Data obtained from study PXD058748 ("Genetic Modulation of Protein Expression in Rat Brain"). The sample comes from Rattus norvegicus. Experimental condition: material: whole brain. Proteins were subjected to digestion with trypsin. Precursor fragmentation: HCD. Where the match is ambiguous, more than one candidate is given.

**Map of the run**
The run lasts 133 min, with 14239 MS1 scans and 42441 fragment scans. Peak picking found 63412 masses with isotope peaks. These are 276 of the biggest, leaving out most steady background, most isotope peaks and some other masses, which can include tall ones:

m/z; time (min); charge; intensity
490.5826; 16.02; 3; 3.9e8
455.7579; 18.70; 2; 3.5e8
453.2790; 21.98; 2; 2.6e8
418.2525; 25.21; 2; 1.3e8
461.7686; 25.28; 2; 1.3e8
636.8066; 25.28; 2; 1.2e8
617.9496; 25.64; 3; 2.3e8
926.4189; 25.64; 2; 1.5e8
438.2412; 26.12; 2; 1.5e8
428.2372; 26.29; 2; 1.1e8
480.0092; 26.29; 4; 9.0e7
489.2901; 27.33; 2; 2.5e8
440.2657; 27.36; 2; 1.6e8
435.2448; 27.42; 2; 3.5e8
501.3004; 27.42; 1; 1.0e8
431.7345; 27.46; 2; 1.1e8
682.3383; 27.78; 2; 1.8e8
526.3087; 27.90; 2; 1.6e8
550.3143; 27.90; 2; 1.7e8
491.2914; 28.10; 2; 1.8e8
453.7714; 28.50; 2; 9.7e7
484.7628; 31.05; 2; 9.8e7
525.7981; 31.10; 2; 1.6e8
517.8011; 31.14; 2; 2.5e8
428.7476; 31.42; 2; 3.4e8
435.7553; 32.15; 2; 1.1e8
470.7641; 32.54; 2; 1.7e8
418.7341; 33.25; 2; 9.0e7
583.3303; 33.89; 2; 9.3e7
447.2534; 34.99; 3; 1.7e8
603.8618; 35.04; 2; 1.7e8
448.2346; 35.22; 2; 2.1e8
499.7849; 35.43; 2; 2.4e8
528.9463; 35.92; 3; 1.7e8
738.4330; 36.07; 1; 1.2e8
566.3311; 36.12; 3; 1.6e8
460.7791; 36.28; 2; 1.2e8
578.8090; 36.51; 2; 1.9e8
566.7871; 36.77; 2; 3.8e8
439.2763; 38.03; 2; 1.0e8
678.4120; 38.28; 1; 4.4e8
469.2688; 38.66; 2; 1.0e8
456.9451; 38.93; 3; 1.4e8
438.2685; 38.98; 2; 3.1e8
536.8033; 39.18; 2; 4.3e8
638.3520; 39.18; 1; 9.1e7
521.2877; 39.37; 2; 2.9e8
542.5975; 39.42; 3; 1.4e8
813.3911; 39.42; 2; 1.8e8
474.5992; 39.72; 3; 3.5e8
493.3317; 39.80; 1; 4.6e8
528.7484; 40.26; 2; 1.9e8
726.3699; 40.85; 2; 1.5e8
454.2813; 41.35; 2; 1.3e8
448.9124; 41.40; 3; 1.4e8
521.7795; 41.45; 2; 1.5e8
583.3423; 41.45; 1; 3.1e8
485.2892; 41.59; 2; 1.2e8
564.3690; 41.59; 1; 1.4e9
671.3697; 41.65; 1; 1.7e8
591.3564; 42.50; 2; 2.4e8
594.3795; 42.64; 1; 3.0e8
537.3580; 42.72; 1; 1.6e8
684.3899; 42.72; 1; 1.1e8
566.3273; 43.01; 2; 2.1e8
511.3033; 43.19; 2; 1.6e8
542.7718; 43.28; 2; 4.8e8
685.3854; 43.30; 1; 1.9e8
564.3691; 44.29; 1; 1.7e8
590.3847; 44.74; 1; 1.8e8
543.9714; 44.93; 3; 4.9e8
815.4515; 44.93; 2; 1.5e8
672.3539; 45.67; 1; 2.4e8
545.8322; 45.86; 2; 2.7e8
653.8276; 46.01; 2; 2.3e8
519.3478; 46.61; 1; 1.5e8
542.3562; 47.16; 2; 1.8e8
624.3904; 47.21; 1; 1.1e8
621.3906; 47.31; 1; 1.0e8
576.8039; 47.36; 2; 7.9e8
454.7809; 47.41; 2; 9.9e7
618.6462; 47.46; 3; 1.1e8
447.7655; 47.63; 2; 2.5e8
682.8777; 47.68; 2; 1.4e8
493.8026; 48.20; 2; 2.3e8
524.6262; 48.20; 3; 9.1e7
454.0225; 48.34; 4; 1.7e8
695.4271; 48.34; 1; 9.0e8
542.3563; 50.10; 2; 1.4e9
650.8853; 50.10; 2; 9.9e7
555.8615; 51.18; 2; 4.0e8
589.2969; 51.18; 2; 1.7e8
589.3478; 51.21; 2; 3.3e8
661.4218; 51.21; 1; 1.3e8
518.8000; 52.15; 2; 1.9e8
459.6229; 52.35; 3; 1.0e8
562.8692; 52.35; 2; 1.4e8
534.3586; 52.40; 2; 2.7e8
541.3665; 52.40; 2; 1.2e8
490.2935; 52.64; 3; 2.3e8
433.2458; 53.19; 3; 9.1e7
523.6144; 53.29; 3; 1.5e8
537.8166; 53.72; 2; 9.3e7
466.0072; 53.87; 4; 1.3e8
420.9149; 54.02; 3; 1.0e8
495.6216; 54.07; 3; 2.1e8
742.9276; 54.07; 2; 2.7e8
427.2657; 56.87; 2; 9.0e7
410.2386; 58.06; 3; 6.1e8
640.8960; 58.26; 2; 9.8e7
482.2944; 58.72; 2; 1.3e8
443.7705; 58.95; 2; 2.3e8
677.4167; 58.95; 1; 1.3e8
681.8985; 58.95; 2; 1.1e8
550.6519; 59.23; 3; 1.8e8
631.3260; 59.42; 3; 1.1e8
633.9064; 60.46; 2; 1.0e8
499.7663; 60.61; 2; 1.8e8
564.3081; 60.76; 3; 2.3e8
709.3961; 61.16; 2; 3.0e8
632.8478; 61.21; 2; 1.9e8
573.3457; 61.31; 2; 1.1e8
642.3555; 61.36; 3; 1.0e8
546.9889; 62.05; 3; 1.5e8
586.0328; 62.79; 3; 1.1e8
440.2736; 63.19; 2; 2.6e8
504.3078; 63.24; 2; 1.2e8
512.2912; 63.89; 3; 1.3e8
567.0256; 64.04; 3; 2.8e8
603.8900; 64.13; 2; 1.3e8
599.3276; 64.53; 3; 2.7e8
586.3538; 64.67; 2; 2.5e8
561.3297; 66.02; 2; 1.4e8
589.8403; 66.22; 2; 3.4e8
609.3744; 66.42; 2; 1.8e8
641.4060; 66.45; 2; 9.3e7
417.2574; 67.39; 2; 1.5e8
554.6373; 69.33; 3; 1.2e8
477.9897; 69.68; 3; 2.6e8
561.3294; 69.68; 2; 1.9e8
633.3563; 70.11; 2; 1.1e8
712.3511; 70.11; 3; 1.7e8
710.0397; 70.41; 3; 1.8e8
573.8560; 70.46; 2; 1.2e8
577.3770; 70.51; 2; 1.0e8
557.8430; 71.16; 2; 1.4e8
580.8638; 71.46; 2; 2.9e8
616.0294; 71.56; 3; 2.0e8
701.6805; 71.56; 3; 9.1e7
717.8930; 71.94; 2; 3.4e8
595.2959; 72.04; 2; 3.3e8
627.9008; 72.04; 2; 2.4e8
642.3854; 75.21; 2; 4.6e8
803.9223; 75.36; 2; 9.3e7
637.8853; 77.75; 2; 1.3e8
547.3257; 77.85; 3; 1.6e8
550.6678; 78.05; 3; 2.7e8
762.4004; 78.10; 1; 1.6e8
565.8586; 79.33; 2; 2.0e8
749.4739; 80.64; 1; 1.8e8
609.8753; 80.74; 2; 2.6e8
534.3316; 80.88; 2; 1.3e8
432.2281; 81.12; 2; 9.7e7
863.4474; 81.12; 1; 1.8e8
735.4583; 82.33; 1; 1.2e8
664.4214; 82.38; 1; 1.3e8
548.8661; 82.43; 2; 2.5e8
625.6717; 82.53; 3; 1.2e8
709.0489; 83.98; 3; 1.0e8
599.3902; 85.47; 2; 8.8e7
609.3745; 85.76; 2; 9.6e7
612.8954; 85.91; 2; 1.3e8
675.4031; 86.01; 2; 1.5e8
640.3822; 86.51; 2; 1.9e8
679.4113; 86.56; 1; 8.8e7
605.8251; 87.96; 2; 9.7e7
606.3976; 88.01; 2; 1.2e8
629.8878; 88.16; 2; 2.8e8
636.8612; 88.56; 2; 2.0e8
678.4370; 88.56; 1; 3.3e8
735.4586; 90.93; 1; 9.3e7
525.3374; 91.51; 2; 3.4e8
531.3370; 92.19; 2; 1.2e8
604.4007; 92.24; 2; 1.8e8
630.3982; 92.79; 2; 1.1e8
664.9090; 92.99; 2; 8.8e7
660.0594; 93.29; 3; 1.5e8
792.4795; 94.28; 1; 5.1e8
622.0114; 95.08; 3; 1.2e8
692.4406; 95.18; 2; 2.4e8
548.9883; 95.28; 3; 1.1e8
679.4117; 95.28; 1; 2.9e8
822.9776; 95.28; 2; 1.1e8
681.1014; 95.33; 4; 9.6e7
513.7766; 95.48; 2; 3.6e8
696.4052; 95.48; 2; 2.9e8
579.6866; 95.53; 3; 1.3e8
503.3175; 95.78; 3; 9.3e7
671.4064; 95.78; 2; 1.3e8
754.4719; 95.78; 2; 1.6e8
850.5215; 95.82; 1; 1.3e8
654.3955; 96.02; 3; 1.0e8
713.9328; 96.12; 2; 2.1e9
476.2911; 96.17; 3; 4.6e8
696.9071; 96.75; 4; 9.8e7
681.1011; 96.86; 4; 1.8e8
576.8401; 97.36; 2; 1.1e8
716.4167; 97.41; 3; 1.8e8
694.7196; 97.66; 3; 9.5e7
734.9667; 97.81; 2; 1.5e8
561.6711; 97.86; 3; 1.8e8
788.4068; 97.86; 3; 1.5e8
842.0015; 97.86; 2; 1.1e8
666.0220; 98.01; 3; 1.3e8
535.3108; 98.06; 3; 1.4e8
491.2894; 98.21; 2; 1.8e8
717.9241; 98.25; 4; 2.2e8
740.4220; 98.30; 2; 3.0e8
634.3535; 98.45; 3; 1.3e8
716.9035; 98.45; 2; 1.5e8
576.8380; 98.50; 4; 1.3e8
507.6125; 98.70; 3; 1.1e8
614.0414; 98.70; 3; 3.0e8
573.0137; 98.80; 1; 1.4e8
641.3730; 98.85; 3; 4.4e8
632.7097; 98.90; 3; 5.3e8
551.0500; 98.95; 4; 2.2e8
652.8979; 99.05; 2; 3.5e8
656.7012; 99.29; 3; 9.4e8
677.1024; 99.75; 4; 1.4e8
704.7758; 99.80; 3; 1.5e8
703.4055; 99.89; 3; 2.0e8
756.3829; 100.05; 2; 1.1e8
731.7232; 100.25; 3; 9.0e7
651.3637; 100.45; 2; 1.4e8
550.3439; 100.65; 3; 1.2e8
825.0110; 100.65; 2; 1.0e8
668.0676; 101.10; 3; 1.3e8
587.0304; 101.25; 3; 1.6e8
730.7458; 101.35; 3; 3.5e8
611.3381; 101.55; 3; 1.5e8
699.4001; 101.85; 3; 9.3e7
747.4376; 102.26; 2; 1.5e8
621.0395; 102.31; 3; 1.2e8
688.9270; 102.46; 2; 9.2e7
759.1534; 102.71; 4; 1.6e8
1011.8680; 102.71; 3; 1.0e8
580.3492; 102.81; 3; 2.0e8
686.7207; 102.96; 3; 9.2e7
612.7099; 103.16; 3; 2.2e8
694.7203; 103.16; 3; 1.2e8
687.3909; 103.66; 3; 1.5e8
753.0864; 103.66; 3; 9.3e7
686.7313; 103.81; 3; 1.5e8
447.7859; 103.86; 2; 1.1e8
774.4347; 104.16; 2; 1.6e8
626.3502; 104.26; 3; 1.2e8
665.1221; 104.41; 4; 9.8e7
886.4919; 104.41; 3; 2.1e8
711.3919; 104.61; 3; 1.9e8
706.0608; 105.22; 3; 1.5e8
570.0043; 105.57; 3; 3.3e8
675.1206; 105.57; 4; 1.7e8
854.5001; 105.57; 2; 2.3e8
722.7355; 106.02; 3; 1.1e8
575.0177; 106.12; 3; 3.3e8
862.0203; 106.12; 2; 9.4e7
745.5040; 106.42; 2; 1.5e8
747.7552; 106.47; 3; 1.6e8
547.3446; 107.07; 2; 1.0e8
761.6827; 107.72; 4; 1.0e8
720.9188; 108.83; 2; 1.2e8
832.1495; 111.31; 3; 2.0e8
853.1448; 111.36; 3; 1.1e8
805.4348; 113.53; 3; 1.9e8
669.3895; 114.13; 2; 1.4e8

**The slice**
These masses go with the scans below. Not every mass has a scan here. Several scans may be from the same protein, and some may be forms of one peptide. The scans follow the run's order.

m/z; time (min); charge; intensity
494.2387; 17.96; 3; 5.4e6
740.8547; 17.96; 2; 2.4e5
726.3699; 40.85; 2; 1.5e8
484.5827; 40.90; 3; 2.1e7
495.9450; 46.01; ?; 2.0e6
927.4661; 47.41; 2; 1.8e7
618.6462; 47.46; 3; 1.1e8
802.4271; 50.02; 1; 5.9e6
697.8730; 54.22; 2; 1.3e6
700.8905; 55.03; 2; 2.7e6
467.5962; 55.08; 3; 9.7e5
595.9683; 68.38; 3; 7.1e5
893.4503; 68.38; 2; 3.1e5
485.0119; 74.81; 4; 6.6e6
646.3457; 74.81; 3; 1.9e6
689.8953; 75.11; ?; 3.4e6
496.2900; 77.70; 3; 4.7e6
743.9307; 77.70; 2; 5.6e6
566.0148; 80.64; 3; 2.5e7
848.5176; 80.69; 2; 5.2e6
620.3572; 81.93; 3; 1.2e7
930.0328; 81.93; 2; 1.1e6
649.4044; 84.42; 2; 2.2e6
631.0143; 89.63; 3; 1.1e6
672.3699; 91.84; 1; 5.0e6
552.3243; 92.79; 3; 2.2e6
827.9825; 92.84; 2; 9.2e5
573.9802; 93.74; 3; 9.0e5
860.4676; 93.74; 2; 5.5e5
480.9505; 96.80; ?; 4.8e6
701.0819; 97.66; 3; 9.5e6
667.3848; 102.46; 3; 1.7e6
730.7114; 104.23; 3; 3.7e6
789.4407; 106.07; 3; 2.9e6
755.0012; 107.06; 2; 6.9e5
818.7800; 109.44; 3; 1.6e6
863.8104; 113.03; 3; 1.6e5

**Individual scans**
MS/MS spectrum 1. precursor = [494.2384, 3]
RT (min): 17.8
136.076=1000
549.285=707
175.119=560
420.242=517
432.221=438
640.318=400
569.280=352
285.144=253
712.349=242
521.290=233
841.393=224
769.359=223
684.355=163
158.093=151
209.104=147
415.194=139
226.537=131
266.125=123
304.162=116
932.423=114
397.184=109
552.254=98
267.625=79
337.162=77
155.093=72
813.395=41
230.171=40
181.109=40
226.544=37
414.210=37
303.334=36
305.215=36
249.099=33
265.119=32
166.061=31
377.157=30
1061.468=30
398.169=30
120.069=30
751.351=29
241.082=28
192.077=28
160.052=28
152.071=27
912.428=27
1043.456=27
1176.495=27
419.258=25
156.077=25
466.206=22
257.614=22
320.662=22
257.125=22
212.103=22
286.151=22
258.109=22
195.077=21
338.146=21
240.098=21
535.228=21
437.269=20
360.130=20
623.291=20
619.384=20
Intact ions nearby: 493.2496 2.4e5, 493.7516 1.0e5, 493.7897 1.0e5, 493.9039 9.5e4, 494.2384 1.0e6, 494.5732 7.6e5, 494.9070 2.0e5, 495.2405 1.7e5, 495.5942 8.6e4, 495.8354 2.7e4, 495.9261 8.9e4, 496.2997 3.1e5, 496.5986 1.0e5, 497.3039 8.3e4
Sequence: [+304.2071]-DEYEAHQER
Confidence: 99%
Peaks accounted for:
Imm-Y: 136.076
y(1)-17: 158.093
y(1): 175.119
AH-28 internal: 181.109
AH internal: 209.104
QE-18 internal: 240.098
y(6)^3: 257.125
QE internal: 258.109
HQ internal: 266.125
y(4)^2: 285.144
y(2)-18: 286.151
y(2): 304.162
intact tag: 305.215
y(5)^2: 320.662
AHQ internal: 337.162
EAH internal: 338.146
y(3)-18: 414.210
y(3)-17: 415.194
b(1): 420.242
y(3): 432.221
EAHQ internal: 466.206
a(2): 521.290
b(2): 549.285
y(4)-17: 552.254
y(4): 569.280
y(5)-17: 623.291
y(5): 640.318
a(3): 684.355
b(3): 712.349
y(6)-18: 751.351
y(6): 769.359
a(4): 813.395
b(4): 841.393
b(5): 912.428
y(7): 932.423
y(8)-18: 1043.456
y(8): 1061.468

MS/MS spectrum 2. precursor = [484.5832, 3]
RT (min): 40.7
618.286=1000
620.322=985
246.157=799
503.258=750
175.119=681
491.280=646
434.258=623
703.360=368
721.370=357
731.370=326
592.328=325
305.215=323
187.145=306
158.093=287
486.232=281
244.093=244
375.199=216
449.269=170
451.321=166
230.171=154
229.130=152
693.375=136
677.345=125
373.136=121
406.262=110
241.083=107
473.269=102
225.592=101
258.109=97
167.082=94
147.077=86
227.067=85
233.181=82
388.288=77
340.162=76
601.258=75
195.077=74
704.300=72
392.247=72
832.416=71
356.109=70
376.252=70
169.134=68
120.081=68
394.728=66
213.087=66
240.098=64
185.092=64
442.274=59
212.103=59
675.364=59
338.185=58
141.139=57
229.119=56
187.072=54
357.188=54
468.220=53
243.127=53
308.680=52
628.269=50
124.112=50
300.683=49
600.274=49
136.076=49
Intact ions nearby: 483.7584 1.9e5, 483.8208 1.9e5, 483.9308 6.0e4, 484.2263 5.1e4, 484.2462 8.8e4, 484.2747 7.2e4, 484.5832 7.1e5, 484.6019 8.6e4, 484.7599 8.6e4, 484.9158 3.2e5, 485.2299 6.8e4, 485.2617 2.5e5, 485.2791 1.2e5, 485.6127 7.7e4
Sequence: [+304.2071]-EGETLDQEAR
Confidence: 99%
Peaks accounted for:
y(1)-17: 158.093
y(1): 175.119
GE internal: 187.072
LD internal: 229.119
y(2)-17: 229.130
QE-18 internal: 240.098
y(4)-18^2: 243.127
DQ internal: 244.093
y(2): 246.157
QE internal: 258.109
intact tag: 305.215
y(3)-18: 357.188
DQE internal: 373.136
y(3): 375.199
a(1): 406.262
b(1): 434.258
b(2)-18: 473.269
y(4)-17: 486.232
b(2): 491.280
y(4): 503.258
a(3): 592.328
y(5)-18: 600.274
y(5)-17: 601.258
y(5): 618.286
b(3): 620.322
a(4): 693.375
b(4)-18: 703.360
b(4): 721.370
y(6): 731.370
y(7): 832.416

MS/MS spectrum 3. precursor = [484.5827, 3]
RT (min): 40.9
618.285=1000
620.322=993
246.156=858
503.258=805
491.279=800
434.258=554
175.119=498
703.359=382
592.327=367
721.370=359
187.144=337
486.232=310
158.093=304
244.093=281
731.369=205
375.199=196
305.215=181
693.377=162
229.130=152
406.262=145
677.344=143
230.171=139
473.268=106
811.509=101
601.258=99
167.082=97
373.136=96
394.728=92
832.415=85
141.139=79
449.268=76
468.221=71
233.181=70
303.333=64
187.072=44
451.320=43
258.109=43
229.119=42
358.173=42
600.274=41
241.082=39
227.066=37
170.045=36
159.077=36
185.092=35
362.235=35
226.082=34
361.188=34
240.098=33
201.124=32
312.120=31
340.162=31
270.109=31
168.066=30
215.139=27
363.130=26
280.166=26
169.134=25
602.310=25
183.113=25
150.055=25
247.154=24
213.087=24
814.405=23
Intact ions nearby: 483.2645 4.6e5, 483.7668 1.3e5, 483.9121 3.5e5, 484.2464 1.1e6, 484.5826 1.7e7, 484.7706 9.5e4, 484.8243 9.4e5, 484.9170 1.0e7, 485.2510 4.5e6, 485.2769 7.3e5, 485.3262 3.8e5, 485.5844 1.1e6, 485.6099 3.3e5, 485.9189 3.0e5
The same precursor as scan 2 and at about the same time. Recurring here: scan 2's b(4), y(1), y(2), y(3), y(4), y(5), y(6) and y(7).
Sequence: [+304.2071]-EGETLDQEAR
Confidence: 99%
Peaks accounted for:
y(1)-17: 158.093
GE-28 internal: 159.077
y(1): 175.119
GE internal: 187.072
TL-28 internal: 187.144
LD-28 internal: 201.124
TL internal: 215.139
LD internal: 229.119
y(2)-17: 229.130
QE-18 internal: 240.098
DQ internal: 244.093
y(2): 246.156
QE internal: 258.109
intact tag: 305.215
y(3)-17: 358.173
DQE internal: 373.136
y(3): 375.199
a(1): 406.262
b(1): 434.258
b(2)-18: 473.268
y(4)-17: 486.232
b(2): 491.279
y(4): 503.258
a(3): 592.327
y(5)-18: 600.274
y(5)-17: 601.258
b(3)-18: 602.310
y(5): 618.285
b(3): 620.322
a(4): 693.377
b(4)-18: 703.359
b(4): 721.370
y(6): 731.369
y(7)-18: 814.405
y(7): 832.415

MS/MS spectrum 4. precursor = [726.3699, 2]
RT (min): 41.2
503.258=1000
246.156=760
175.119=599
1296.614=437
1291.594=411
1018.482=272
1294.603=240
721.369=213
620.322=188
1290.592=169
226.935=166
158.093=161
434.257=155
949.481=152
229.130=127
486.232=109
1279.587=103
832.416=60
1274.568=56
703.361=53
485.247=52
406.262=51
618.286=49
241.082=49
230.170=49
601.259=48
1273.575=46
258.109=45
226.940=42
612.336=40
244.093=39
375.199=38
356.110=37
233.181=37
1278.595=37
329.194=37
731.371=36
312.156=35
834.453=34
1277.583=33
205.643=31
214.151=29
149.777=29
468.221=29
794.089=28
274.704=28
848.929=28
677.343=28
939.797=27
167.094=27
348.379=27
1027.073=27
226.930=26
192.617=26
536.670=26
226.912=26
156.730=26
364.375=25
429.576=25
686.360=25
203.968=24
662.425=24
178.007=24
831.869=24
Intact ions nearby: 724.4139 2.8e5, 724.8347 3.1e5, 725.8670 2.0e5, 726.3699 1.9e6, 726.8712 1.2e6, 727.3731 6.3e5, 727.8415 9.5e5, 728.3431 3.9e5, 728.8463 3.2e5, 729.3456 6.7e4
Same neutral mass as scan 3, in a different charge state and at about the same time. Recurring here: scan 3's b(4), y(1), y(2), y(3), y(4), y(5), y(6) and y(7).
Sequence: [+304.2071]-EGETLDQEAR
Confidence: 99%
Peaks accounted for:
y(1)-17: 158.093
y(1): 175.119
y(2)-17: 229.130
DQ internal: 244.093
y(2): 246.156
QE internal: 258.109
y(3): 375.199
a(1): 406.262
b(1): 434.257
y(4)-18: 485.247
y(4)-17: 486.232
y(4): 503.258
y(5)-17: 601.259
y(5): 618.286
b(3): 620.322
b(4)-18: 703.361
b(4): 721.369
y(6): 731.371
y(7): 832.416
b(5): 834.453
b(6): 949.481
y(9): 1018.482

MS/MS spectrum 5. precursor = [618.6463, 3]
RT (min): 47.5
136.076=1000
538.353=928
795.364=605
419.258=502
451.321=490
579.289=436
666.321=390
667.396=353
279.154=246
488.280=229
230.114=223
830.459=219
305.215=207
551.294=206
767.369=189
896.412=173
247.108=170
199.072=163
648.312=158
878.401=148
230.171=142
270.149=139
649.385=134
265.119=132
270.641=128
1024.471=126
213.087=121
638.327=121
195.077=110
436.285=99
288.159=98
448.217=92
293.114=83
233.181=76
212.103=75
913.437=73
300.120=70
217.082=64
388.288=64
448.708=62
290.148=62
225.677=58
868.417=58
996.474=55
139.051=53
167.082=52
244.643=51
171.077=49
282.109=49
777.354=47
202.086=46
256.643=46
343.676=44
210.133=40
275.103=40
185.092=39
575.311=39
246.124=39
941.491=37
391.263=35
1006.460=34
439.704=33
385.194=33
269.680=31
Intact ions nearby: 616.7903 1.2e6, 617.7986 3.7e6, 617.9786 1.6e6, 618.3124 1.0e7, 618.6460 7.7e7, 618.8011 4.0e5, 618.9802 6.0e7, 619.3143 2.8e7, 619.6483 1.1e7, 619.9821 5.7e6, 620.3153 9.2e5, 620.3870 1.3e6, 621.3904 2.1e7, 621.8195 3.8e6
Sequence: [+304.2071]-NC[+57.0215]SETQYESK[+304.2071]
Confidence: 99%
Peaks accounted for:
Imm-Y: 136.076
SE-18 internal: 199.072
TQ-18 internal: 212.103
SE internal: 217.082
TQ internal: 230.114
YE-28 internal: 265.119
y(2)^2: 269.680
YE-18 internal: 275.103
YE internal: 293.114
intact tag: 305.215
a(1): 391.263
b(1): 419.258
y(1): 451.321
y(2): 538.353
a(2): 551.294
b(2): 579.289
y(8)^2: 638.327
b(3)-18: 648.312
y(3)-18: 649.385
b(3): 666.321
y(3): 667.396
a(4): 767.369
b(4)-18: 777.354
b(4): 795.364
y(4): 830.459
a(5): 868.417
b(5)-18: 878.401
b(5): 896.412
y(5)-17: 941.491
a(6): 996.474
b(6)-18: 1006.460
b(6): 1024.471

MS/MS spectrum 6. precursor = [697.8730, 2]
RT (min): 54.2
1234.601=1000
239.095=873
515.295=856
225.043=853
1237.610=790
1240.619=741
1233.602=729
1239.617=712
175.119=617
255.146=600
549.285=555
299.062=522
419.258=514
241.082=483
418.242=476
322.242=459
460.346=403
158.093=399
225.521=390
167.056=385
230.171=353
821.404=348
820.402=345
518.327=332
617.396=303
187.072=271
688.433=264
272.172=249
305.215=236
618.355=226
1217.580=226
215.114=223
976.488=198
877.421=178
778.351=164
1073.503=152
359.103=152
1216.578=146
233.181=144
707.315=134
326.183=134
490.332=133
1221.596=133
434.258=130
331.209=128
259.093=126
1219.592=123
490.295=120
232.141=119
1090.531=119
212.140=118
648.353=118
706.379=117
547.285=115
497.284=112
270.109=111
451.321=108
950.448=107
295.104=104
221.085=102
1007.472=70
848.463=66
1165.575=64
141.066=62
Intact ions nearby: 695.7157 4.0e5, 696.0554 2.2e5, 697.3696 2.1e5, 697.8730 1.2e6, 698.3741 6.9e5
Sequence: [+304.2071]-NVVAC[+57.0215]ESVGR
Confidence: 99%
Peaks accounted for:
y(1)-17: 158.093
y(1): 175.119
y(2)-17: 215.114
y(2): 232.141
intact tag: 305.215
y(3): 331.209
y(4): 418.242
b(1): 419.258
a(2): 490.332
b(2): 518.327
y(5): 547.285
b(3): 617.396
b(4): 688.433
y(6): 707.315
y(7): 778.351
b(5): 848.463
y(8): 877.421
y(9): 976.488

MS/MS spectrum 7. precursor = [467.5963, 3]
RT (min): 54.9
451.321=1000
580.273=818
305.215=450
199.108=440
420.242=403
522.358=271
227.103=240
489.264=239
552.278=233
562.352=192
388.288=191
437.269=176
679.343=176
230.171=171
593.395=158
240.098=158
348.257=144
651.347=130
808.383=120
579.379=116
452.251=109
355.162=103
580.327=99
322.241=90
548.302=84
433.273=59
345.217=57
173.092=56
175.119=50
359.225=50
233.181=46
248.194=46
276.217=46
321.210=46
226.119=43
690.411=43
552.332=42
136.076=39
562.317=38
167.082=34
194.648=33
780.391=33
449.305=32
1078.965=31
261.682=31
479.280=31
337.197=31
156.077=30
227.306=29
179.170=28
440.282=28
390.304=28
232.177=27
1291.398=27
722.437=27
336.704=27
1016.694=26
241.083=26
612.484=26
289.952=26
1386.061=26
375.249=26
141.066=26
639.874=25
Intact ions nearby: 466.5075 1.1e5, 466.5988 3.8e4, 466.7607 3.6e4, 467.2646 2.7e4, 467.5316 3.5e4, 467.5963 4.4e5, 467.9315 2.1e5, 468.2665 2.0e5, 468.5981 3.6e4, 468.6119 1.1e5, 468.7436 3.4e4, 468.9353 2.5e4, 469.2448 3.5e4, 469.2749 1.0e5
Sequence: [+304.2071]-DC[+57.0215]VEAAK[+304.2071]
Confidence: 98%
Peaks accounted for:
y(2)^2: 261.682
intact tag: 305.215
b(1): 420.242
y(1): 451.321
y(2): 522.358
a(2): 552.278
b(2): 580.273
y(3): 593.395
a(3): 651.347
b(3): 679.343
y(4): 722.437
a(4): 780.391
b(4): 808.383

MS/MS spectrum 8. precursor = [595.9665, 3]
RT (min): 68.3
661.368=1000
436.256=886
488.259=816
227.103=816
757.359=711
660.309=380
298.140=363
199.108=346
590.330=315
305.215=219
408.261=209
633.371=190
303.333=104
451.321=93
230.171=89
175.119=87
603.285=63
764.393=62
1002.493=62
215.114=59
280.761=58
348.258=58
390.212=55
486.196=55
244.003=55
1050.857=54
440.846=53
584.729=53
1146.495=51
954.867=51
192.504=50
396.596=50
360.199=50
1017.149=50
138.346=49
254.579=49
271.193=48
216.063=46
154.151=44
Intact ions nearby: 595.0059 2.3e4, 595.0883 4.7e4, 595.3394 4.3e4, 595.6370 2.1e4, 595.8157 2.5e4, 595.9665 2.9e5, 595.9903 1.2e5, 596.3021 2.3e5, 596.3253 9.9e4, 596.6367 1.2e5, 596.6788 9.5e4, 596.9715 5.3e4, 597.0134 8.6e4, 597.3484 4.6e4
Sequence: [+304.2071]-MPGAPEAAPGDGAGAGR
Confidence: 99%
Peaks accounted for:
y(1): 175.119
PE-28 internal: 199.108
y(2)-17: 215.114
PE internal: 227.103
APE internal: 298.140
intact tag: 305.215
y(4): 360.199
a(1): 408.261
b(1): 436.256
y(6): 488.259
b(3): 590.330
y(7): 603.285
a(4): 633.371
y(8): 660.309
b(4): 661.368
y(9): 757.359

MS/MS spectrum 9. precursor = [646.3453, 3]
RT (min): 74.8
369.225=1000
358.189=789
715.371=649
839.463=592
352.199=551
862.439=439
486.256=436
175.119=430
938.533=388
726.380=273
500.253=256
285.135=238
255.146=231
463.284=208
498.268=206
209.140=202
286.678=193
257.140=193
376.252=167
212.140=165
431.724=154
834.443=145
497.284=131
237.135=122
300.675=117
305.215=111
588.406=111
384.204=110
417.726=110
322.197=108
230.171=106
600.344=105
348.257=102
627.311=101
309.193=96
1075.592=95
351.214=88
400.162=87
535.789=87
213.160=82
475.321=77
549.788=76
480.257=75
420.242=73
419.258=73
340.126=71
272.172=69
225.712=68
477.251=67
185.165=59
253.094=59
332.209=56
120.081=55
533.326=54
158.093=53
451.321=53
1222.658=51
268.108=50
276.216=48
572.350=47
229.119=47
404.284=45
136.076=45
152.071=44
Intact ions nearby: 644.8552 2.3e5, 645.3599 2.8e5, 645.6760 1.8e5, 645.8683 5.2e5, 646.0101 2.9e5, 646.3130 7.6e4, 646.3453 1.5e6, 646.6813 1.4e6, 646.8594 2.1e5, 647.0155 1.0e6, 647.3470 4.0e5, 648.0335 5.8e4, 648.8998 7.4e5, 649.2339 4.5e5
Sequence: [+304.2071]-ASHDFHVIVEEPPR
Confidence: 99%
Peaks accounted for:
Imm-F: 120.081
y(1)-17: 158.093
y(1): 175.119
VI-28 internal: 185.165
HV-28 internal: 209.140
VI internal: 213.160
VE internal: 229.119
HV internal: 237.135
HD internal: 253.094
y(2)-17: 255.146
FH-28 internal: 257.140
y(2): 272.172
FH internal: 285.135
b(3)^2: 300.675
intact tag: 305.215
SHD internal: 340.126
a(1): 348.257
y(3)-18: 351.214
y(3)-17: 352.199
b(4)^2: 358.189
y(3): 369.225
b(1): 376.252
FHV internal: 384.204
HDF internal: 400.162
b(5)^2: 431.724
b(2): 463.284
y(4)-18: 480.257
FHVI internal: 497.284
y(4): 498.268
b(6)^2: 500.253
b(7)^2: 549.788
a(3): 572.350
b(3): 600.344
y(5): 627.311
b(4): 715.371
y(6): 726.380
a(5): 834.443
y(7): 839.463
b(5): 862.439
y(8): 938.533
y(9): 1075.592
y(10): 1222.658

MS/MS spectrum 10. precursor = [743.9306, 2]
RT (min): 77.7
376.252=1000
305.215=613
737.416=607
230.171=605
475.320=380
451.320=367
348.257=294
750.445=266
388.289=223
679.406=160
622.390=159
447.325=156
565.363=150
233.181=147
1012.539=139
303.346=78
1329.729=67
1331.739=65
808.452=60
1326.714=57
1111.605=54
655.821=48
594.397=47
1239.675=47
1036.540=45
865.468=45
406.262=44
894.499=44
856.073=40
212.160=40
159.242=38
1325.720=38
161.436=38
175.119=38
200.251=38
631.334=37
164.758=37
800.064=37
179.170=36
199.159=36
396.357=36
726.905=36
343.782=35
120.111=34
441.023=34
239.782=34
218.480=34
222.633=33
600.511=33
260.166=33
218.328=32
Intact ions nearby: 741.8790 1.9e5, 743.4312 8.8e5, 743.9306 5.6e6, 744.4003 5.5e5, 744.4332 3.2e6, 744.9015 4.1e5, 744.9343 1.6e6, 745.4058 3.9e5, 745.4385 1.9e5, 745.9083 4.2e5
Sequence: [+304.2071]-AVFDANNK[+304.2071]
Confidence: 99%
Peaks accounted for:
intact tag: 305.215
a(1): 348.257
b(1): 376.252
a(2): 447.325
y(1): 451.320
b(2): 475.320
y(2): 565.363
a(3): 594.397
b(3): 622.390
y(3): 679.406
b(4): 737.416
y(4): 750.445
b(5): 808.452
y(5): 865.468
y(6): 1012.539
b(7): 1036.540
y(7): 1111.605

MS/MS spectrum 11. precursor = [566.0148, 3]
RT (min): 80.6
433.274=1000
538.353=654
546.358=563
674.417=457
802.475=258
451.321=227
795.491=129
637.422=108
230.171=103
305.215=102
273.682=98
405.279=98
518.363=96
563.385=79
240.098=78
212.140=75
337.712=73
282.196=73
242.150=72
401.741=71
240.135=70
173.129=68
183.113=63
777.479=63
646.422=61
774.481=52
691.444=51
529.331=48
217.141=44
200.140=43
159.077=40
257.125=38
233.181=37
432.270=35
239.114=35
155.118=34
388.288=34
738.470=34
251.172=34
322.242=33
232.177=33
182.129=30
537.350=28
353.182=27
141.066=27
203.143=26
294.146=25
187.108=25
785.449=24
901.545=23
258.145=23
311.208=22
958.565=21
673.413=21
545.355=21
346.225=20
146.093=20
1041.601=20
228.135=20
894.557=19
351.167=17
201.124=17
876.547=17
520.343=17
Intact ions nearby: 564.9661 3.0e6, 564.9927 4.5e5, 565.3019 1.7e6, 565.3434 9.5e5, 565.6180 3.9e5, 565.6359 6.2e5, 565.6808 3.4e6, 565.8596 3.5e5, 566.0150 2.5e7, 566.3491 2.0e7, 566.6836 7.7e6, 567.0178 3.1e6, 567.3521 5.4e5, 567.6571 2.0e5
Sequence: [+304.2071]-QLQQVGTVSK[+304.2071]
Confidence: 99%
Peaks accounted for:
GT-18 internal: 141.066
GT internal: 159.077
TV-28 internal: 173.129
TV-18 internal: 183.113
VS internal: 187.108
QV-28 internal: 200.140
TV internal: 201.124
QV internal: 228.135
VGT-18 internal: 240.135
LQ internal: 242.150
QQ internal: 257.125
VGT internal: 258.145
intact tag: 305.215
a(1): 405.279
b(1): 433.274
y(1): 451.321
a(2): 518.363
y(2)-18: 520.343
b(2)-17: 529.331
y(2): 538.353
b(2): 546.358
y(3): 637.422
a(3): 646.422
b(3): 674.417
y(4): 738.470
a(4): 774.481
y(5)-18: 777.479
b(4)-17: 785.449
y(5): 795.491
b(4): 802.475
y(6)-18: 876.547
y(6): 894.557
b(5): 901.545
b(6): 958.565
b(7)-18: 1041.601

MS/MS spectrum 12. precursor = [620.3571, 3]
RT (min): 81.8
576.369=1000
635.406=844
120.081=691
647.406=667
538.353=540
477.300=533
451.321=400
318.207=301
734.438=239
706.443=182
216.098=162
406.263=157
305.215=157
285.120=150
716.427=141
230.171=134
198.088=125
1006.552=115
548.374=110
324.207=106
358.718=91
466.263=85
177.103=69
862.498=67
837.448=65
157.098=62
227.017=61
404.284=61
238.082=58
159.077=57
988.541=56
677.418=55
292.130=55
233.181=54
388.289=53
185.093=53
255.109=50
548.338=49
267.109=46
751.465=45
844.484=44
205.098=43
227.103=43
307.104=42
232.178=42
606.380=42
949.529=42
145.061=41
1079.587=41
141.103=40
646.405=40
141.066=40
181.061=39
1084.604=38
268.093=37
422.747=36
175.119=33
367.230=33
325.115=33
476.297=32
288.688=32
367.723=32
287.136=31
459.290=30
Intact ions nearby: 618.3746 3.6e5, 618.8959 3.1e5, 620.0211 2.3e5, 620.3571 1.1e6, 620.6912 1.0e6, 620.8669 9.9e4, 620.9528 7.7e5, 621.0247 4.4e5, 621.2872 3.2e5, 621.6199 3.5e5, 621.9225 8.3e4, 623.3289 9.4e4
Sequence: [+304.2071]-TAVASQSGFAPSK[+304.2071]
Confidence: 99%
Peaks accounted for:
Imm-F: 120.081
AS-18 internal: 141.066
SG internal: 145.061
PS-28 internal: 157.098
AS internal: 159.077
GF-28 internal: 177.103
PS internal: 185.093
SQ-18 internal: 198.088
GF internal: 205.098
SQ internal: 216.098
ASQ internal: 287.136
SGF internal: 292.130
intact tag: 305.215
y(3)^2: 318.207
b(1): 406.263
y(1): 451.321
b(2)-18: 459.290
b(2): 477.300
y(2): 538.353
a(3): 548.374
b(3): 576.369
y(3): 635.406
b(4): 647.406
y(4): 706.443
b(5)-18: 716.427
b(5): 734.438
b(6)-18: 844.484
b(6): 862.498
b(7): 949.529
b(8)-18: 988.541
b(8): 1006.552

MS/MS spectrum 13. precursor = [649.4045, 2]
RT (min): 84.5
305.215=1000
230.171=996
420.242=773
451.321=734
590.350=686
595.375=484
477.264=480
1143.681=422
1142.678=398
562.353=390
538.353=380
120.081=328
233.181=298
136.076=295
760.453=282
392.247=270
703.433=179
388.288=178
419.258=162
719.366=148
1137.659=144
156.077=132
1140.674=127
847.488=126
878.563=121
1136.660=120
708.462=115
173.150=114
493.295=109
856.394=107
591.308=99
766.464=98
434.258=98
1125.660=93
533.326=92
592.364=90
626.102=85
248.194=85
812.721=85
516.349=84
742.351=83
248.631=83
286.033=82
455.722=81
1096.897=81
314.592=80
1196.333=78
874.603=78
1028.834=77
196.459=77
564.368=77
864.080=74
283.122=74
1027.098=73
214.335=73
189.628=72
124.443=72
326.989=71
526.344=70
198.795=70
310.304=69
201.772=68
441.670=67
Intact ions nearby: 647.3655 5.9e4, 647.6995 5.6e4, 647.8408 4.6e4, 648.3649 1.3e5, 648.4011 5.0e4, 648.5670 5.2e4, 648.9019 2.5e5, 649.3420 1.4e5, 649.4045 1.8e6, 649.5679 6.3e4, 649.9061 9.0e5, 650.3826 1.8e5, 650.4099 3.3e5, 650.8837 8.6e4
Sequence: [+304.2071]-DGLLGSK[+304.2071]
Confidence: 50%
Next best: [+304.2071]-DGIIGSK[+304.2071] (confidence 50%)
Mass alone cannot separate the I and L versions.
Peaks accounted for (first sequence):
intact tag: 305.215
a(1): 392.247
b(1): 420.242
y(1): 451.321
b(2): 477.264
y(2): 538.353
a(3): 562.353
b(3): 590.350
y(3): 595.375
b(4): 703.433
y(4): 708.462
b(5): 760.453
b(6): 847.488
y(6): 878.563

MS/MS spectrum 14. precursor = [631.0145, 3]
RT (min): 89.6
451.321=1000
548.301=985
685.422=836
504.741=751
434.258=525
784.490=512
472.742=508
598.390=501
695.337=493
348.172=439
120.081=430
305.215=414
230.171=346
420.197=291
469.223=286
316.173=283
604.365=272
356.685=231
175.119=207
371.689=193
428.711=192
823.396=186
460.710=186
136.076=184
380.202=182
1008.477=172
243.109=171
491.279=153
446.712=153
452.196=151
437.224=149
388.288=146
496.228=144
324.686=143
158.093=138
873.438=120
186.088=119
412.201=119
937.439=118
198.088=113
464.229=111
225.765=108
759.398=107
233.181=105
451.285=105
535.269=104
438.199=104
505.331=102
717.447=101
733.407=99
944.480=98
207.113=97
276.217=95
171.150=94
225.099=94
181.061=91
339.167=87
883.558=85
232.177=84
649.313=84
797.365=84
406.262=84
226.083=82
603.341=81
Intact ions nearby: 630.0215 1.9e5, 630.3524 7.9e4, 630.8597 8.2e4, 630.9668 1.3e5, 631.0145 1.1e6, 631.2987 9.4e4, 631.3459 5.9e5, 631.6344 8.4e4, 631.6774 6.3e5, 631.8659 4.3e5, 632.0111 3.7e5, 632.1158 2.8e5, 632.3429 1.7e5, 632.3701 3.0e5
Sequence: [+304.2071]-ENM[+15.9949]QNAVVSFK[+304.2071]
Confidence: 99%
Peaks accounted for:
Imm-F: 120.081
intact tag: 305.215
a(1): 406.262
b(1): 434.258
y(1): 451.321
b(2): 548.301
y(2): 598.390
y(3): 685.422
b(3): 695.337
b(4)-64: 759.398
y(4): 784.490
b(4): 823.396
b(5)-64: 873.438
y(5): 883.558
b(5): 937.439
b(6)-64: 944.480
b(6): 1008.477

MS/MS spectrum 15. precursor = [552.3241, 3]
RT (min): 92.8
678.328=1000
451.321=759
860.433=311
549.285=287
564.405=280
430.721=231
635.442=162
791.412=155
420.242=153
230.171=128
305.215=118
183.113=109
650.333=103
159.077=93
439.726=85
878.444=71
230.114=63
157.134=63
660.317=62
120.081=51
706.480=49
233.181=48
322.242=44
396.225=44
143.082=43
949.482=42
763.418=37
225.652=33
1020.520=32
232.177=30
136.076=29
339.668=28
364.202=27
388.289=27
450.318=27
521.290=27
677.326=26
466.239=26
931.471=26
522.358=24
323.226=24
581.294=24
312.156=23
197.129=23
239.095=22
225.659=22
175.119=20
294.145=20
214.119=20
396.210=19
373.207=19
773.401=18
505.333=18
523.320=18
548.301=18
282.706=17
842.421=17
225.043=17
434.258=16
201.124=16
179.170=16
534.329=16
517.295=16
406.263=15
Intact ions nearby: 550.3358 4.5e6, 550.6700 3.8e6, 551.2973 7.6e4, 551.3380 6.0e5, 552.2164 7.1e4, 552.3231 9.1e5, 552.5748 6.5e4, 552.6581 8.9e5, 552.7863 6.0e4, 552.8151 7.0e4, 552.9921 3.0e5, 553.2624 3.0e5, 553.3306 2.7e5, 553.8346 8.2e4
Sequence: [+304.2071]-DEEISAAAIK[+304.2071]
Confidence: 99%
Peaks accounted for:
AA internal: 143.082
SA internal: 159.077
IS-18 internal: 183.113
IS internal: 201.124
AAA internal: 214.119
SAA internal: 230.114
y(2)^2: 282.706
intact tag: 305.215
b(1): 420.242
y(1): 451.321
a(2): 521.290
b(2): 549.285
y(2): 564.405
y(3): 635.442
a(3): 650.333
b(3)-18: 660.317
b(3): 678.328
y(4): 706.480
a(4): 763.418
b(4)-18: 773.401
b(4): 791.412
b(5)-18: 860.433
b(5): 878.444
b(6)-18: 931.471
b(6): 949.482
b(7): 1020.520

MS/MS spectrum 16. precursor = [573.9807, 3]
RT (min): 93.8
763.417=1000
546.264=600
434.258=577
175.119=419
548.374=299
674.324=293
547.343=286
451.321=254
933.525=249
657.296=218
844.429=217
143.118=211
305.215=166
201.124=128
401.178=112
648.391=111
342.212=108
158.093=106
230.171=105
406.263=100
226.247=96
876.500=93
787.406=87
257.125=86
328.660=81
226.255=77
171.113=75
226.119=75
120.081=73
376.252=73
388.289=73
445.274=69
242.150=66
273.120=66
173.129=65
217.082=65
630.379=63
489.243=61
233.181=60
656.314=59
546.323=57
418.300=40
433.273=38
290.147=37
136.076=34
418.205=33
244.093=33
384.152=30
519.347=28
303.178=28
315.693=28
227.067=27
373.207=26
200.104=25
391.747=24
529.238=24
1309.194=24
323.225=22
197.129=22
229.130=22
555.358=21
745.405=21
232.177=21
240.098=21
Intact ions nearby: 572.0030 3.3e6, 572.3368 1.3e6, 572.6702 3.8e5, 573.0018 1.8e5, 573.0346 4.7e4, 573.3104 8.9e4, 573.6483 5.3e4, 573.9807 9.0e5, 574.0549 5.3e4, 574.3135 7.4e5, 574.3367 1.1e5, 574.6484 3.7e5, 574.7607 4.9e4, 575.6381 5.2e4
Sequence: [+304.2071]-EITDIGLQGAQDR
Confidence: 99%
Peaks accounted for:
IG-28 internal: 143.118
y(1)-17: 158.093
IG internal: 171.113
y(1): 175.119
AQ internal: 200.104
TD internal: 217.082
LQ internal: 242.150
QD internal: 244.093
QGA internal: 257.125
y(2)-17: 273.120
y(2): 290.147
intact tag: 305.215
y(6)-18^2: 328.660
y(3)-17: 401.178
a(1): 406.263
y(3): 418.205
b(1): 434.258
y(4): 489.243
a(2): 519.347
y(5)-17: 529.238
y(5): 546.264
b(2): 547.343
b(3)-18: 630.379
b(3): 648.391
y(6)-18: 656.314
y(6)-17: 657.296
y(6): 674.324
b(4)-18: 745.405
b(4): 763.417
y(7): 787.406
y(8): 844.429
b(5): 876.500
b(6): 933.525

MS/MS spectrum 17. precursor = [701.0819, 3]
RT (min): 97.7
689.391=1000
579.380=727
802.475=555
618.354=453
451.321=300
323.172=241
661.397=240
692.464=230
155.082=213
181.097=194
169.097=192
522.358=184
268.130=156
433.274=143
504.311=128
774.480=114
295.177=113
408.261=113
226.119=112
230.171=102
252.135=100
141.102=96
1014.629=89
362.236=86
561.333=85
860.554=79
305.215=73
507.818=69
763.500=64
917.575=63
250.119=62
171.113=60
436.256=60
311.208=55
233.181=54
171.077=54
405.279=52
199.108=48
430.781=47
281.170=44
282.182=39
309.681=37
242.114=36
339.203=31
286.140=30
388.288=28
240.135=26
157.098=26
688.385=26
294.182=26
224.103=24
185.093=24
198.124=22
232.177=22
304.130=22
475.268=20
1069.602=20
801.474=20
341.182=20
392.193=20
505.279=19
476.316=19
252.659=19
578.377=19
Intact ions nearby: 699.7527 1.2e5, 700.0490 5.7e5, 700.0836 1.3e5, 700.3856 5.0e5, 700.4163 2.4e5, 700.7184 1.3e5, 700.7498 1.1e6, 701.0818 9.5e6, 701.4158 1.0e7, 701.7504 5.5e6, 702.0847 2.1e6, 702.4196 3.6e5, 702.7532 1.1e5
Sequence: [+304.2071]-GAAGGALPTSPGPALGAK[+304.2071]
Confidence: 99%
Peaks accounted for:
PA-28 internal: 141.102
PG internal: 155.082
SP-28 internal: 157.098
PA internal: 169.097
LG internal: 171.113
PT-18 internal: 181.097
SP internal: 185.093
PT internal: 199.108
SPG-18 internal: 224.103
GPA internal: 226.119
SPG internal: 242.114
PGP internal: 252.135
PTS-18 internal: 268.130
ALP internal: 282.182
PTS internal: 286.140
intact tag: 305.215
PGPA internal: 323.172
GALP internal: 339.203
b(1): 362.236
a(2): 405.279
y(6)^2: 430.781
b(2): 433.274
PGPAL internal: 436.256
y(1): 451.321
a(3): 476.316
b(3): 504.311
y(8)^2: 507.818
y(2): 522.358
b(4): 561.333
y(3): 579.380
b(5): 618.354
a(6): 661.397
b(6): 689.391
y(4): 692.464
y(5): 763.500
a(7): 774.480
b(7): 802.475
y(6): 860.554
y(7): 917.575
y(8): 1014.629
b(10)-18: 1069.602

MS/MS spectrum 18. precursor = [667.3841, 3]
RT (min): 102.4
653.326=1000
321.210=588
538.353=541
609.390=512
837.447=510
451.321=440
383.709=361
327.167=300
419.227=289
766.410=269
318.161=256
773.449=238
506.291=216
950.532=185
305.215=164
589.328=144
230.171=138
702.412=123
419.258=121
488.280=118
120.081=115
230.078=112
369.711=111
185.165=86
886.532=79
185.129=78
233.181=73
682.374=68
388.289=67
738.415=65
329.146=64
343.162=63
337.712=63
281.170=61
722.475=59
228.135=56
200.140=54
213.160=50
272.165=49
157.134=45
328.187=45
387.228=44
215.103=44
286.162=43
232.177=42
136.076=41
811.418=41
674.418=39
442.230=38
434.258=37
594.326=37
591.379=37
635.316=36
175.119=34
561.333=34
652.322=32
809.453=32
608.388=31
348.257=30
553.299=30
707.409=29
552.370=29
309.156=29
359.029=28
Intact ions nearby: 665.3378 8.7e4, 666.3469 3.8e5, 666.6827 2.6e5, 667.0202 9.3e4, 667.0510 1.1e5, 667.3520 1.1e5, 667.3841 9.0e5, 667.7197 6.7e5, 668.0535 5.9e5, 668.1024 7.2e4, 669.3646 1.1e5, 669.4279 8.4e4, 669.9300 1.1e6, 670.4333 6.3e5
Sequence: [+304.2071]-NSM[+15.9949]IALVDNLASK[+304.2071]
Confidence: 99%
Peaks accounted for:
IA-28 internal: 157.134
IA internal: 185.129
LV-28 internal: 185.165
NL-28 internal: 200.140
LV internal: 213.160
VD internal: 215.103
NL internal: 228.135
DN internal: 230.078
intact tag: 305.215
LVD internal: 328.187
VDN internal: 329.146
DNL internal: 343.162
b(1): 419.258
LVDN internal: 442.230
y(1): 451.321
b(2)-18: 488.280
b(2): 506.291
y(2): 538.353
b(3)-64: 589.328
y(3)-18: 591.379
y(3): 609.390
b(3)-18: 635.316
b(3): 653.326
y(10)^2: 674.418
b(4)-64: 702.412
y(4): 722.475
a(4): 738.415
b(4): 766.410
b(5)-64: 773.449
a(5): 809.453
b(5): 837.447
b(6)-64: 886.532
b(6): 950.532

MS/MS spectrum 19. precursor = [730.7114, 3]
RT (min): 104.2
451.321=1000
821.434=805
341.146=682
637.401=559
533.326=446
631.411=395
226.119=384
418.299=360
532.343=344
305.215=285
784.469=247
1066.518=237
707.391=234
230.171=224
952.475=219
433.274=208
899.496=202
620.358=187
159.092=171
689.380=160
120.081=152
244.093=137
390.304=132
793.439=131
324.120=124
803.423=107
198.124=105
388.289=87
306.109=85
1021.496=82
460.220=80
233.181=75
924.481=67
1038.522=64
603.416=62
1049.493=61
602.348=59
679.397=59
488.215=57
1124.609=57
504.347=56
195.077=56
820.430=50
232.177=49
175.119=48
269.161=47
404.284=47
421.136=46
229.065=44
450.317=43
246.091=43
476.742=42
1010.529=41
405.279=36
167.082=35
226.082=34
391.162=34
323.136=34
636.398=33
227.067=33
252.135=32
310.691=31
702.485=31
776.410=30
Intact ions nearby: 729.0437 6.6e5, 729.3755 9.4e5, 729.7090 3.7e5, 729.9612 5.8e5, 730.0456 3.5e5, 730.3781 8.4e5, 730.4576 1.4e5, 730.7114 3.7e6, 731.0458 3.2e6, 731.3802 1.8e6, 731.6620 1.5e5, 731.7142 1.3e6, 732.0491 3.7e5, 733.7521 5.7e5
Sequence: [+304.2071]-IDSSNMNPQDFWK[+304.2071]
Confidence: 99%
Peaks accounted for:
Imm-F: 120.081
Imm-W: 159.092
PQ-28 internal: 198.124
PQ internal: 226.119
QD internal: 244.093
NM internal: 246.091
intact tag: 305.215
y(2)-17^2: 310.691
PQD internal: 341.146
a(1): 390.304
QDF internal: 391.162
b(1): 418.299
y(1): 451.321
PQDF internal: 488.215
b(2): 533.326
b(3)-18: 602.348
b(3): 620.358
y(2): 637.401
a(4): 679.397
b(4)-18: 689.380
b(4): 707.391
y(3): 784.469
a(5): 793.439
b(5)-18: 803.423
b(5): 821.434
y(4): 899.496
a(6): 924.481
b(6): 952.475
y(5)-17: 1010.529
a(7): 1038.522
b(7)-17: 1049.493
b(7): 1066.518
y(6): 1124.609

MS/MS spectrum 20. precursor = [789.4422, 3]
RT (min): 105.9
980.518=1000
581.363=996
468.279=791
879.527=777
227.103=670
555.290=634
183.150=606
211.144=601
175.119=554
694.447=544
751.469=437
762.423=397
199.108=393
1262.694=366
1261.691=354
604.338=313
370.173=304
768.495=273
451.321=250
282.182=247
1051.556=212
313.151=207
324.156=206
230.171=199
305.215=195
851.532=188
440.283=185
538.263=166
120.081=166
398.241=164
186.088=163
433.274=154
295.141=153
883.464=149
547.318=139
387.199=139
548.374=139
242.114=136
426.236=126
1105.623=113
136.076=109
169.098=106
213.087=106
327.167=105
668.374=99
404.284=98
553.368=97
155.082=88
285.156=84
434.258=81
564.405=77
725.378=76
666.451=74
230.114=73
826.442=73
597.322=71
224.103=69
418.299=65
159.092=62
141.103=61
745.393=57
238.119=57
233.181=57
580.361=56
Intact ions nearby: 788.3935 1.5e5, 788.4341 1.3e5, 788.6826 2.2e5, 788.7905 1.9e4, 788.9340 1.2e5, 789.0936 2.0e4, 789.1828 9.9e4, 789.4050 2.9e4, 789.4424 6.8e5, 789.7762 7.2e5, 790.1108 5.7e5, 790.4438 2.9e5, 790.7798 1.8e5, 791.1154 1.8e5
Sequence: [+304.2071]-YLLGQPEPLAPGSALPAPDR
Confidence: 99%
Peaks accounted for:
Imm-Y: 136.076
AP-28 internal: 141.103
PG internal: 155.082
AP internal: 169.098
y(1): 175.119
PL-28 internal: 183.150
GQ internal: 186.088
PE-28 internal: 199.108
PL internal: 211.144
PD internal: 213.087
PGS-18 internal: 224.103
PE internal: 227.103
PGS internal: 242.114
PLA internal: 282.182
intact tag: 305.215
APGS internal: 313.151
PEP internal: 324.156
y(3)-17: 370.173
y(3): 387.199
PGSAL internal: 426.236
a(1): 440.283
b(1): 468.279
y(5)-17: 538.263
a(2): 553.368
y(5): 555.290
b(2): 581.363
a(3): 666.451
y(6): 668.374
b(3): 694.447
b(4): 751.469
y(8): 826.442
a(5): 851.532
b(5): 879.527
y(9): 883.464
y(10): 980.518
y(11): 1051.556
b(7): 1105.623
y(13): 1261.691
y(13) M+1: 1262.694

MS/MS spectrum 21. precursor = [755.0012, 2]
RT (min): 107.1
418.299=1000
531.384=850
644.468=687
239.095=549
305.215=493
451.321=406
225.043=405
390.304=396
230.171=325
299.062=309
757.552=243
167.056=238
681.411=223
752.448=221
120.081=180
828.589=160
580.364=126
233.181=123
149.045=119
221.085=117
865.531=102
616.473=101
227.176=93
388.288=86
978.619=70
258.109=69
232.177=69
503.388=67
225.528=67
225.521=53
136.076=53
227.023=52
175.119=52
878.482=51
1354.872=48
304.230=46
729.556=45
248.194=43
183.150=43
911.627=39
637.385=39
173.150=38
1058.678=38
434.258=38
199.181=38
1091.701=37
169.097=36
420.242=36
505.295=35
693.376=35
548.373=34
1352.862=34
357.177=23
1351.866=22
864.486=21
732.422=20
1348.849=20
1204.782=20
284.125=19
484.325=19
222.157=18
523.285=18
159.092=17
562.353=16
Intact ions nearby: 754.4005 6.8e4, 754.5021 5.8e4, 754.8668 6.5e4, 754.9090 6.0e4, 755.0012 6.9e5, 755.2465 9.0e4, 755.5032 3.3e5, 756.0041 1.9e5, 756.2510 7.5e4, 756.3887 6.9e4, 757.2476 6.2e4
Sequence: [+304.2071]-LLLIATEK[+304.2071]
Confidence: 99%
Peaks accounted for:
LL-28 internal: 199.181
LL internal: 227.176
intact tag: 305.215
a(1): 390.304
b(1): 418.299
y(1): 451.321
a(2): 503.388
b(2): 531.384
y(2)-18: 562.353
y(2): 580.364
a(3): 616.473
b(3): 644.468
y(3): 681.411
a(4): 729.556
y(4): 752.448
b(4): 757.552
b(5): 828.589
y(5): 865.531
b(6)-18: 911.627
y(6): 978.619
b(7): 1058.678
y(7): 1091.701

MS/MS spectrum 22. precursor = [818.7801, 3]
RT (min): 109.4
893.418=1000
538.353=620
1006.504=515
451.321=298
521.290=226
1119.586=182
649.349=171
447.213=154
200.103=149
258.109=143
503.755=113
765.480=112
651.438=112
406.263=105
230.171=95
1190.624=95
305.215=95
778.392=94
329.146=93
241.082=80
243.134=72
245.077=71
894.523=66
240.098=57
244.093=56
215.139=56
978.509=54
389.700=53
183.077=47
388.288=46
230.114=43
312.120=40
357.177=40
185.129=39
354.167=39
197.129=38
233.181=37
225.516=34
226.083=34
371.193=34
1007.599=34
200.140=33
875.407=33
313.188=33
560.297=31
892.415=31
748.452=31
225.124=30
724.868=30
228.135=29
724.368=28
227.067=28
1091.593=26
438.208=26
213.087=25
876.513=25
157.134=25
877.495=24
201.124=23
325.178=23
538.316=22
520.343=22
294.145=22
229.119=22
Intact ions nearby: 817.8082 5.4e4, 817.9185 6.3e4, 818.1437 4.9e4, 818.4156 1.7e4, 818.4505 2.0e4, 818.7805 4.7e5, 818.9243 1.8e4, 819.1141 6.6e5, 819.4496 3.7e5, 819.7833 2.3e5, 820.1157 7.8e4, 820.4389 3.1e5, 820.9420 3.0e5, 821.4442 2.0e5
Sequence: [+304.2071]-TDQEDLLAQELENLSK[+304.2071]
Confidence: 99%
Peaks accounted for:
LA-28 internal: 157.134
LA internal: 185.129
AQ internal: 200.103
NL-28 internal: 200.140
LS internal: 201.124
EL-28 internal: 215.139
EL-18 internal: 225.124
ED-18 internal: 227.067
NL internal: 228.135
DL internal: 229.119
QE-28 internal: 230.114
QE-18 internal: 240.098
EL internal: 243.134
DQ internal: 244.093
ED internal: 245.077
QE internal: 258.109
intact tag: 305.215
LAQ internal: 313.188
AQE internal: 329.146
LEN internal: 357.177
QEL internal: 371.193
b(1): 406.263
y(1): 451.321
y(2)-18: 520.343
b(2): 521.290
y(2): 538.353
b(3): 649.349
y(3): 651.438
y(4)-17: 748.452
y(4): 765.480
b(4): 778.392
b(5)-18: 875.407
y(5)-18: 876.513
y(5)-17: 877.495
b(5): 893.418
y(5): 894.523
a(6): 978.509
b(6): 1006.504
y(6): 1007.599
a(7): 1091.593
b(7): 1119.586
b(8): 1190.624

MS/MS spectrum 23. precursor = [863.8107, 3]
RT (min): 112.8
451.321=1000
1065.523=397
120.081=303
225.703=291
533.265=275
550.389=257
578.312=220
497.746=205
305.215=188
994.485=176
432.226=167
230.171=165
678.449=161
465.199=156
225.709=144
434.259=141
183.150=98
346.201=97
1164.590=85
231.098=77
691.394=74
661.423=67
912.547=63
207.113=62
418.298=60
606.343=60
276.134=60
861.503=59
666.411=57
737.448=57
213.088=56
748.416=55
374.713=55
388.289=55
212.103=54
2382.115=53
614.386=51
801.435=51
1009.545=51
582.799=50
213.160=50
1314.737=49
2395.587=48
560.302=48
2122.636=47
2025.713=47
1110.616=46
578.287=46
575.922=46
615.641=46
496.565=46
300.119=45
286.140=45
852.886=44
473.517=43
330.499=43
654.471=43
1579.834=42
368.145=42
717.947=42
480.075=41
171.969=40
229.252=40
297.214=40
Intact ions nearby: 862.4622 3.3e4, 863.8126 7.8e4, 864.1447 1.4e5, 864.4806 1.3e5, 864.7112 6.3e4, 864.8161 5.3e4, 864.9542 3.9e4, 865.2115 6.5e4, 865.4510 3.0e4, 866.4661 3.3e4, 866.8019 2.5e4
Sequence: [+304.2071]-EGSIGDMAVLGITESFQVK[+304.2071]
Confidence: 99%
Peaks accounted for:
Imm-F: 120.081
TE-18 internal: 213.088
VL internal: 213.160
TE internal: 231.098
FQ internal: 276.134
IGD internal: 286.140
intact tag: 305.215
b(1): 434.259
y(1): 451.321
TESF internal: 465.199
y(2): 550.389
b(3)-18: 560.302
b(3): 578.312
y(3)-17: 661.423
y(3): 678.449
b(4): 691.394
b(5): 748.416
y(5): 912.547
b(7): 994.485
b(8): 1065.523
b(9): 1164.590

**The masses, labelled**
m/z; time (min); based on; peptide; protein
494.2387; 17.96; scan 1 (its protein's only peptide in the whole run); [+304.2071]-DEYEAHQER; Rnf2 (rests on one peptide)
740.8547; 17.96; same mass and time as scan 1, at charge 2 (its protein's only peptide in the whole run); [+304.2071]-DEYEAHQER; Rnf2 (rests on one peptide)
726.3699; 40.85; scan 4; [+304.2071]-EGETLDQEAR; Map1a
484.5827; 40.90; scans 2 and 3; [+304.2071]-EGETLDQEAR; Map1a
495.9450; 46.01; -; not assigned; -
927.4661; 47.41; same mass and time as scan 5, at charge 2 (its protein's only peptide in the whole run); [+304.2071]-NC[+57.0215]SETQYESK[+304.2071]; Ywhag (rests on one peptide)
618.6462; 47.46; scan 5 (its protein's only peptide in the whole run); [+304.2071]-NC[+57.0215]SETQYESK[+304.2071]; Ywhag (rests on one peptide)
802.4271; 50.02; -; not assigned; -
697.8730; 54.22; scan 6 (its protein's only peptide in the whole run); [+304.2071]-NVVAC[+57.0215]ESVGR; Mrpl18 (rests on one peptide)
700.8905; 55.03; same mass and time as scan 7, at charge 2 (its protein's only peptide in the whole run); [+304.2071]-DC[+57.0215]VEAAK[+304.2071]; Hdlbp (rests on one peptide)
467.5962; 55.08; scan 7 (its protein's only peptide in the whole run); [+304.2071]-DC[+57.0215]VEAAK[+304.2071]; Hdlbp (rests on one peptide)
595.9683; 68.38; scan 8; [+304.2071]-MPGAPEAAPGDGAGAGR; a variant or close relative of Rock2
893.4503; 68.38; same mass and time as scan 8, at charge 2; [+304.2071]-MPGAPEAAPGDGAGAGR; a variant or close relative of Rock2
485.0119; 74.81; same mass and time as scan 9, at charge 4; [+304.2071]-ASHDFHVIVEEPPR; Chl1
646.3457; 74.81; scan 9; [+304.2071]-ASHDFHVIVEEPPR; Chl1
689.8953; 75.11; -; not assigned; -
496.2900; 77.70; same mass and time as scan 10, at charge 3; [+304.2071]-AVFDANNK[+304.2071]; Abr
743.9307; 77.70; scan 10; [+304.2071]-AVFDANNK[+304.2071]; Abr
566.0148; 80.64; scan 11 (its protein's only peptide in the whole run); [+304.2071]-QLQQVGTVSK[+304.2071]; Mtarc2 (rests on one peptide)
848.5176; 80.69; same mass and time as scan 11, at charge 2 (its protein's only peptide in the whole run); [+304.2071]-QLQQVGTVSK[+304.2071]; Mtarc2 (rests on one peptide)
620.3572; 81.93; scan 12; [+304.2071]-TAVASQSGFAPSK[+304.2071]; Anln
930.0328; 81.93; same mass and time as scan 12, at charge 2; [+304.2071]-TAVASQSGFAPSK[+304.2071]; Anln
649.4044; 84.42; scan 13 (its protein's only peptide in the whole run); [+304.2071]-DGLLGSK[+304.2071] (I or L uncertain); Heph (rests on one peptide)
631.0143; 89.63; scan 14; [+304.2071]-ENM[+15.9949]QNAVVSFK[+304.2071]; Plcl2
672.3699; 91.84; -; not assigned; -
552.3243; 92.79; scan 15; [+304.2071]-DEEISAAAIK[+304.2071]; Rock2
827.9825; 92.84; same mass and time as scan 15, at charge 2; [+304.2071]-DEEISAAAIK[+304.2071]; Rock2
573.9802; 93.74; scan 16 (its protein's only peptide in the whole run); [+304.2071]-EITDIGLQGAQDR; Alox15 (rests on one peptide)
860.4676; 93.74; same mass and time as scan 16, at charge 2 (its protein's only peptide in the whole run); [+304.2071]-EITDIGLQGAQDR; Alox15 (rests on one peptide)
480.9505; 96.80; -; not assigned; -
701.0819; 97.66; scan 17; [+304.2071]-GAAGGALPTSPGPALGAK[+304.2071]; Plcl2
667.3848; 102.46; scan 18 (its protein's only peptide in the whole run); [+304.2071]-NSM[+15.9949]IALVDNLASK[+304.2071]; Myo1d (rests on one peptide)
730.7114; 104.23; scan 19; [+304.2071]-IDSSNMNPQDFWK[+304.2071]; Plcl2
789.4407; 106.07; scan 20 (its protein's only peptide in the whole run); [+304.2071]-YLLGQPEPLAPGSALPAPDR; Rnf123 (rests on one peptide)
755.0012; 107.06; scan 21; [+304.2071]-LLLIATEK[+304.2071]; Anln
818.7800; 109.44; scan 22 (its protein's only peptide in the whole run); [+304.2071]-TDQEDLLAQELENLSK[+304.2071]; Pde4a (rests on one peptide)
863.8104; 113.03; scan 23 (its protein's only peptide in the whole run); [+304.2071]-EGSIGDMAVLGITESFQVK[+304.2071]; Cct2 (rests on one peptide)

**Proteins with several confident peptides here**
- Scans 8 and 15: 2 peptides of Rho-associated protein kinase 2 (Rock2, Q62868) or of its close relatives.
- Scans 12 and 21: 2 peptides of Anillin, actin binding protein (Anln, A0A8I6AE50). These scans cover residues 752-759 and 781-793 of its 1134 residues.
- Scans 14, 17 and 19: 3 peptides of Phosphoinositide phospholipase C (Plcl2, F1M324). These scans cover residues 7-24, 683-695 and 936-946 of its 1128 residues.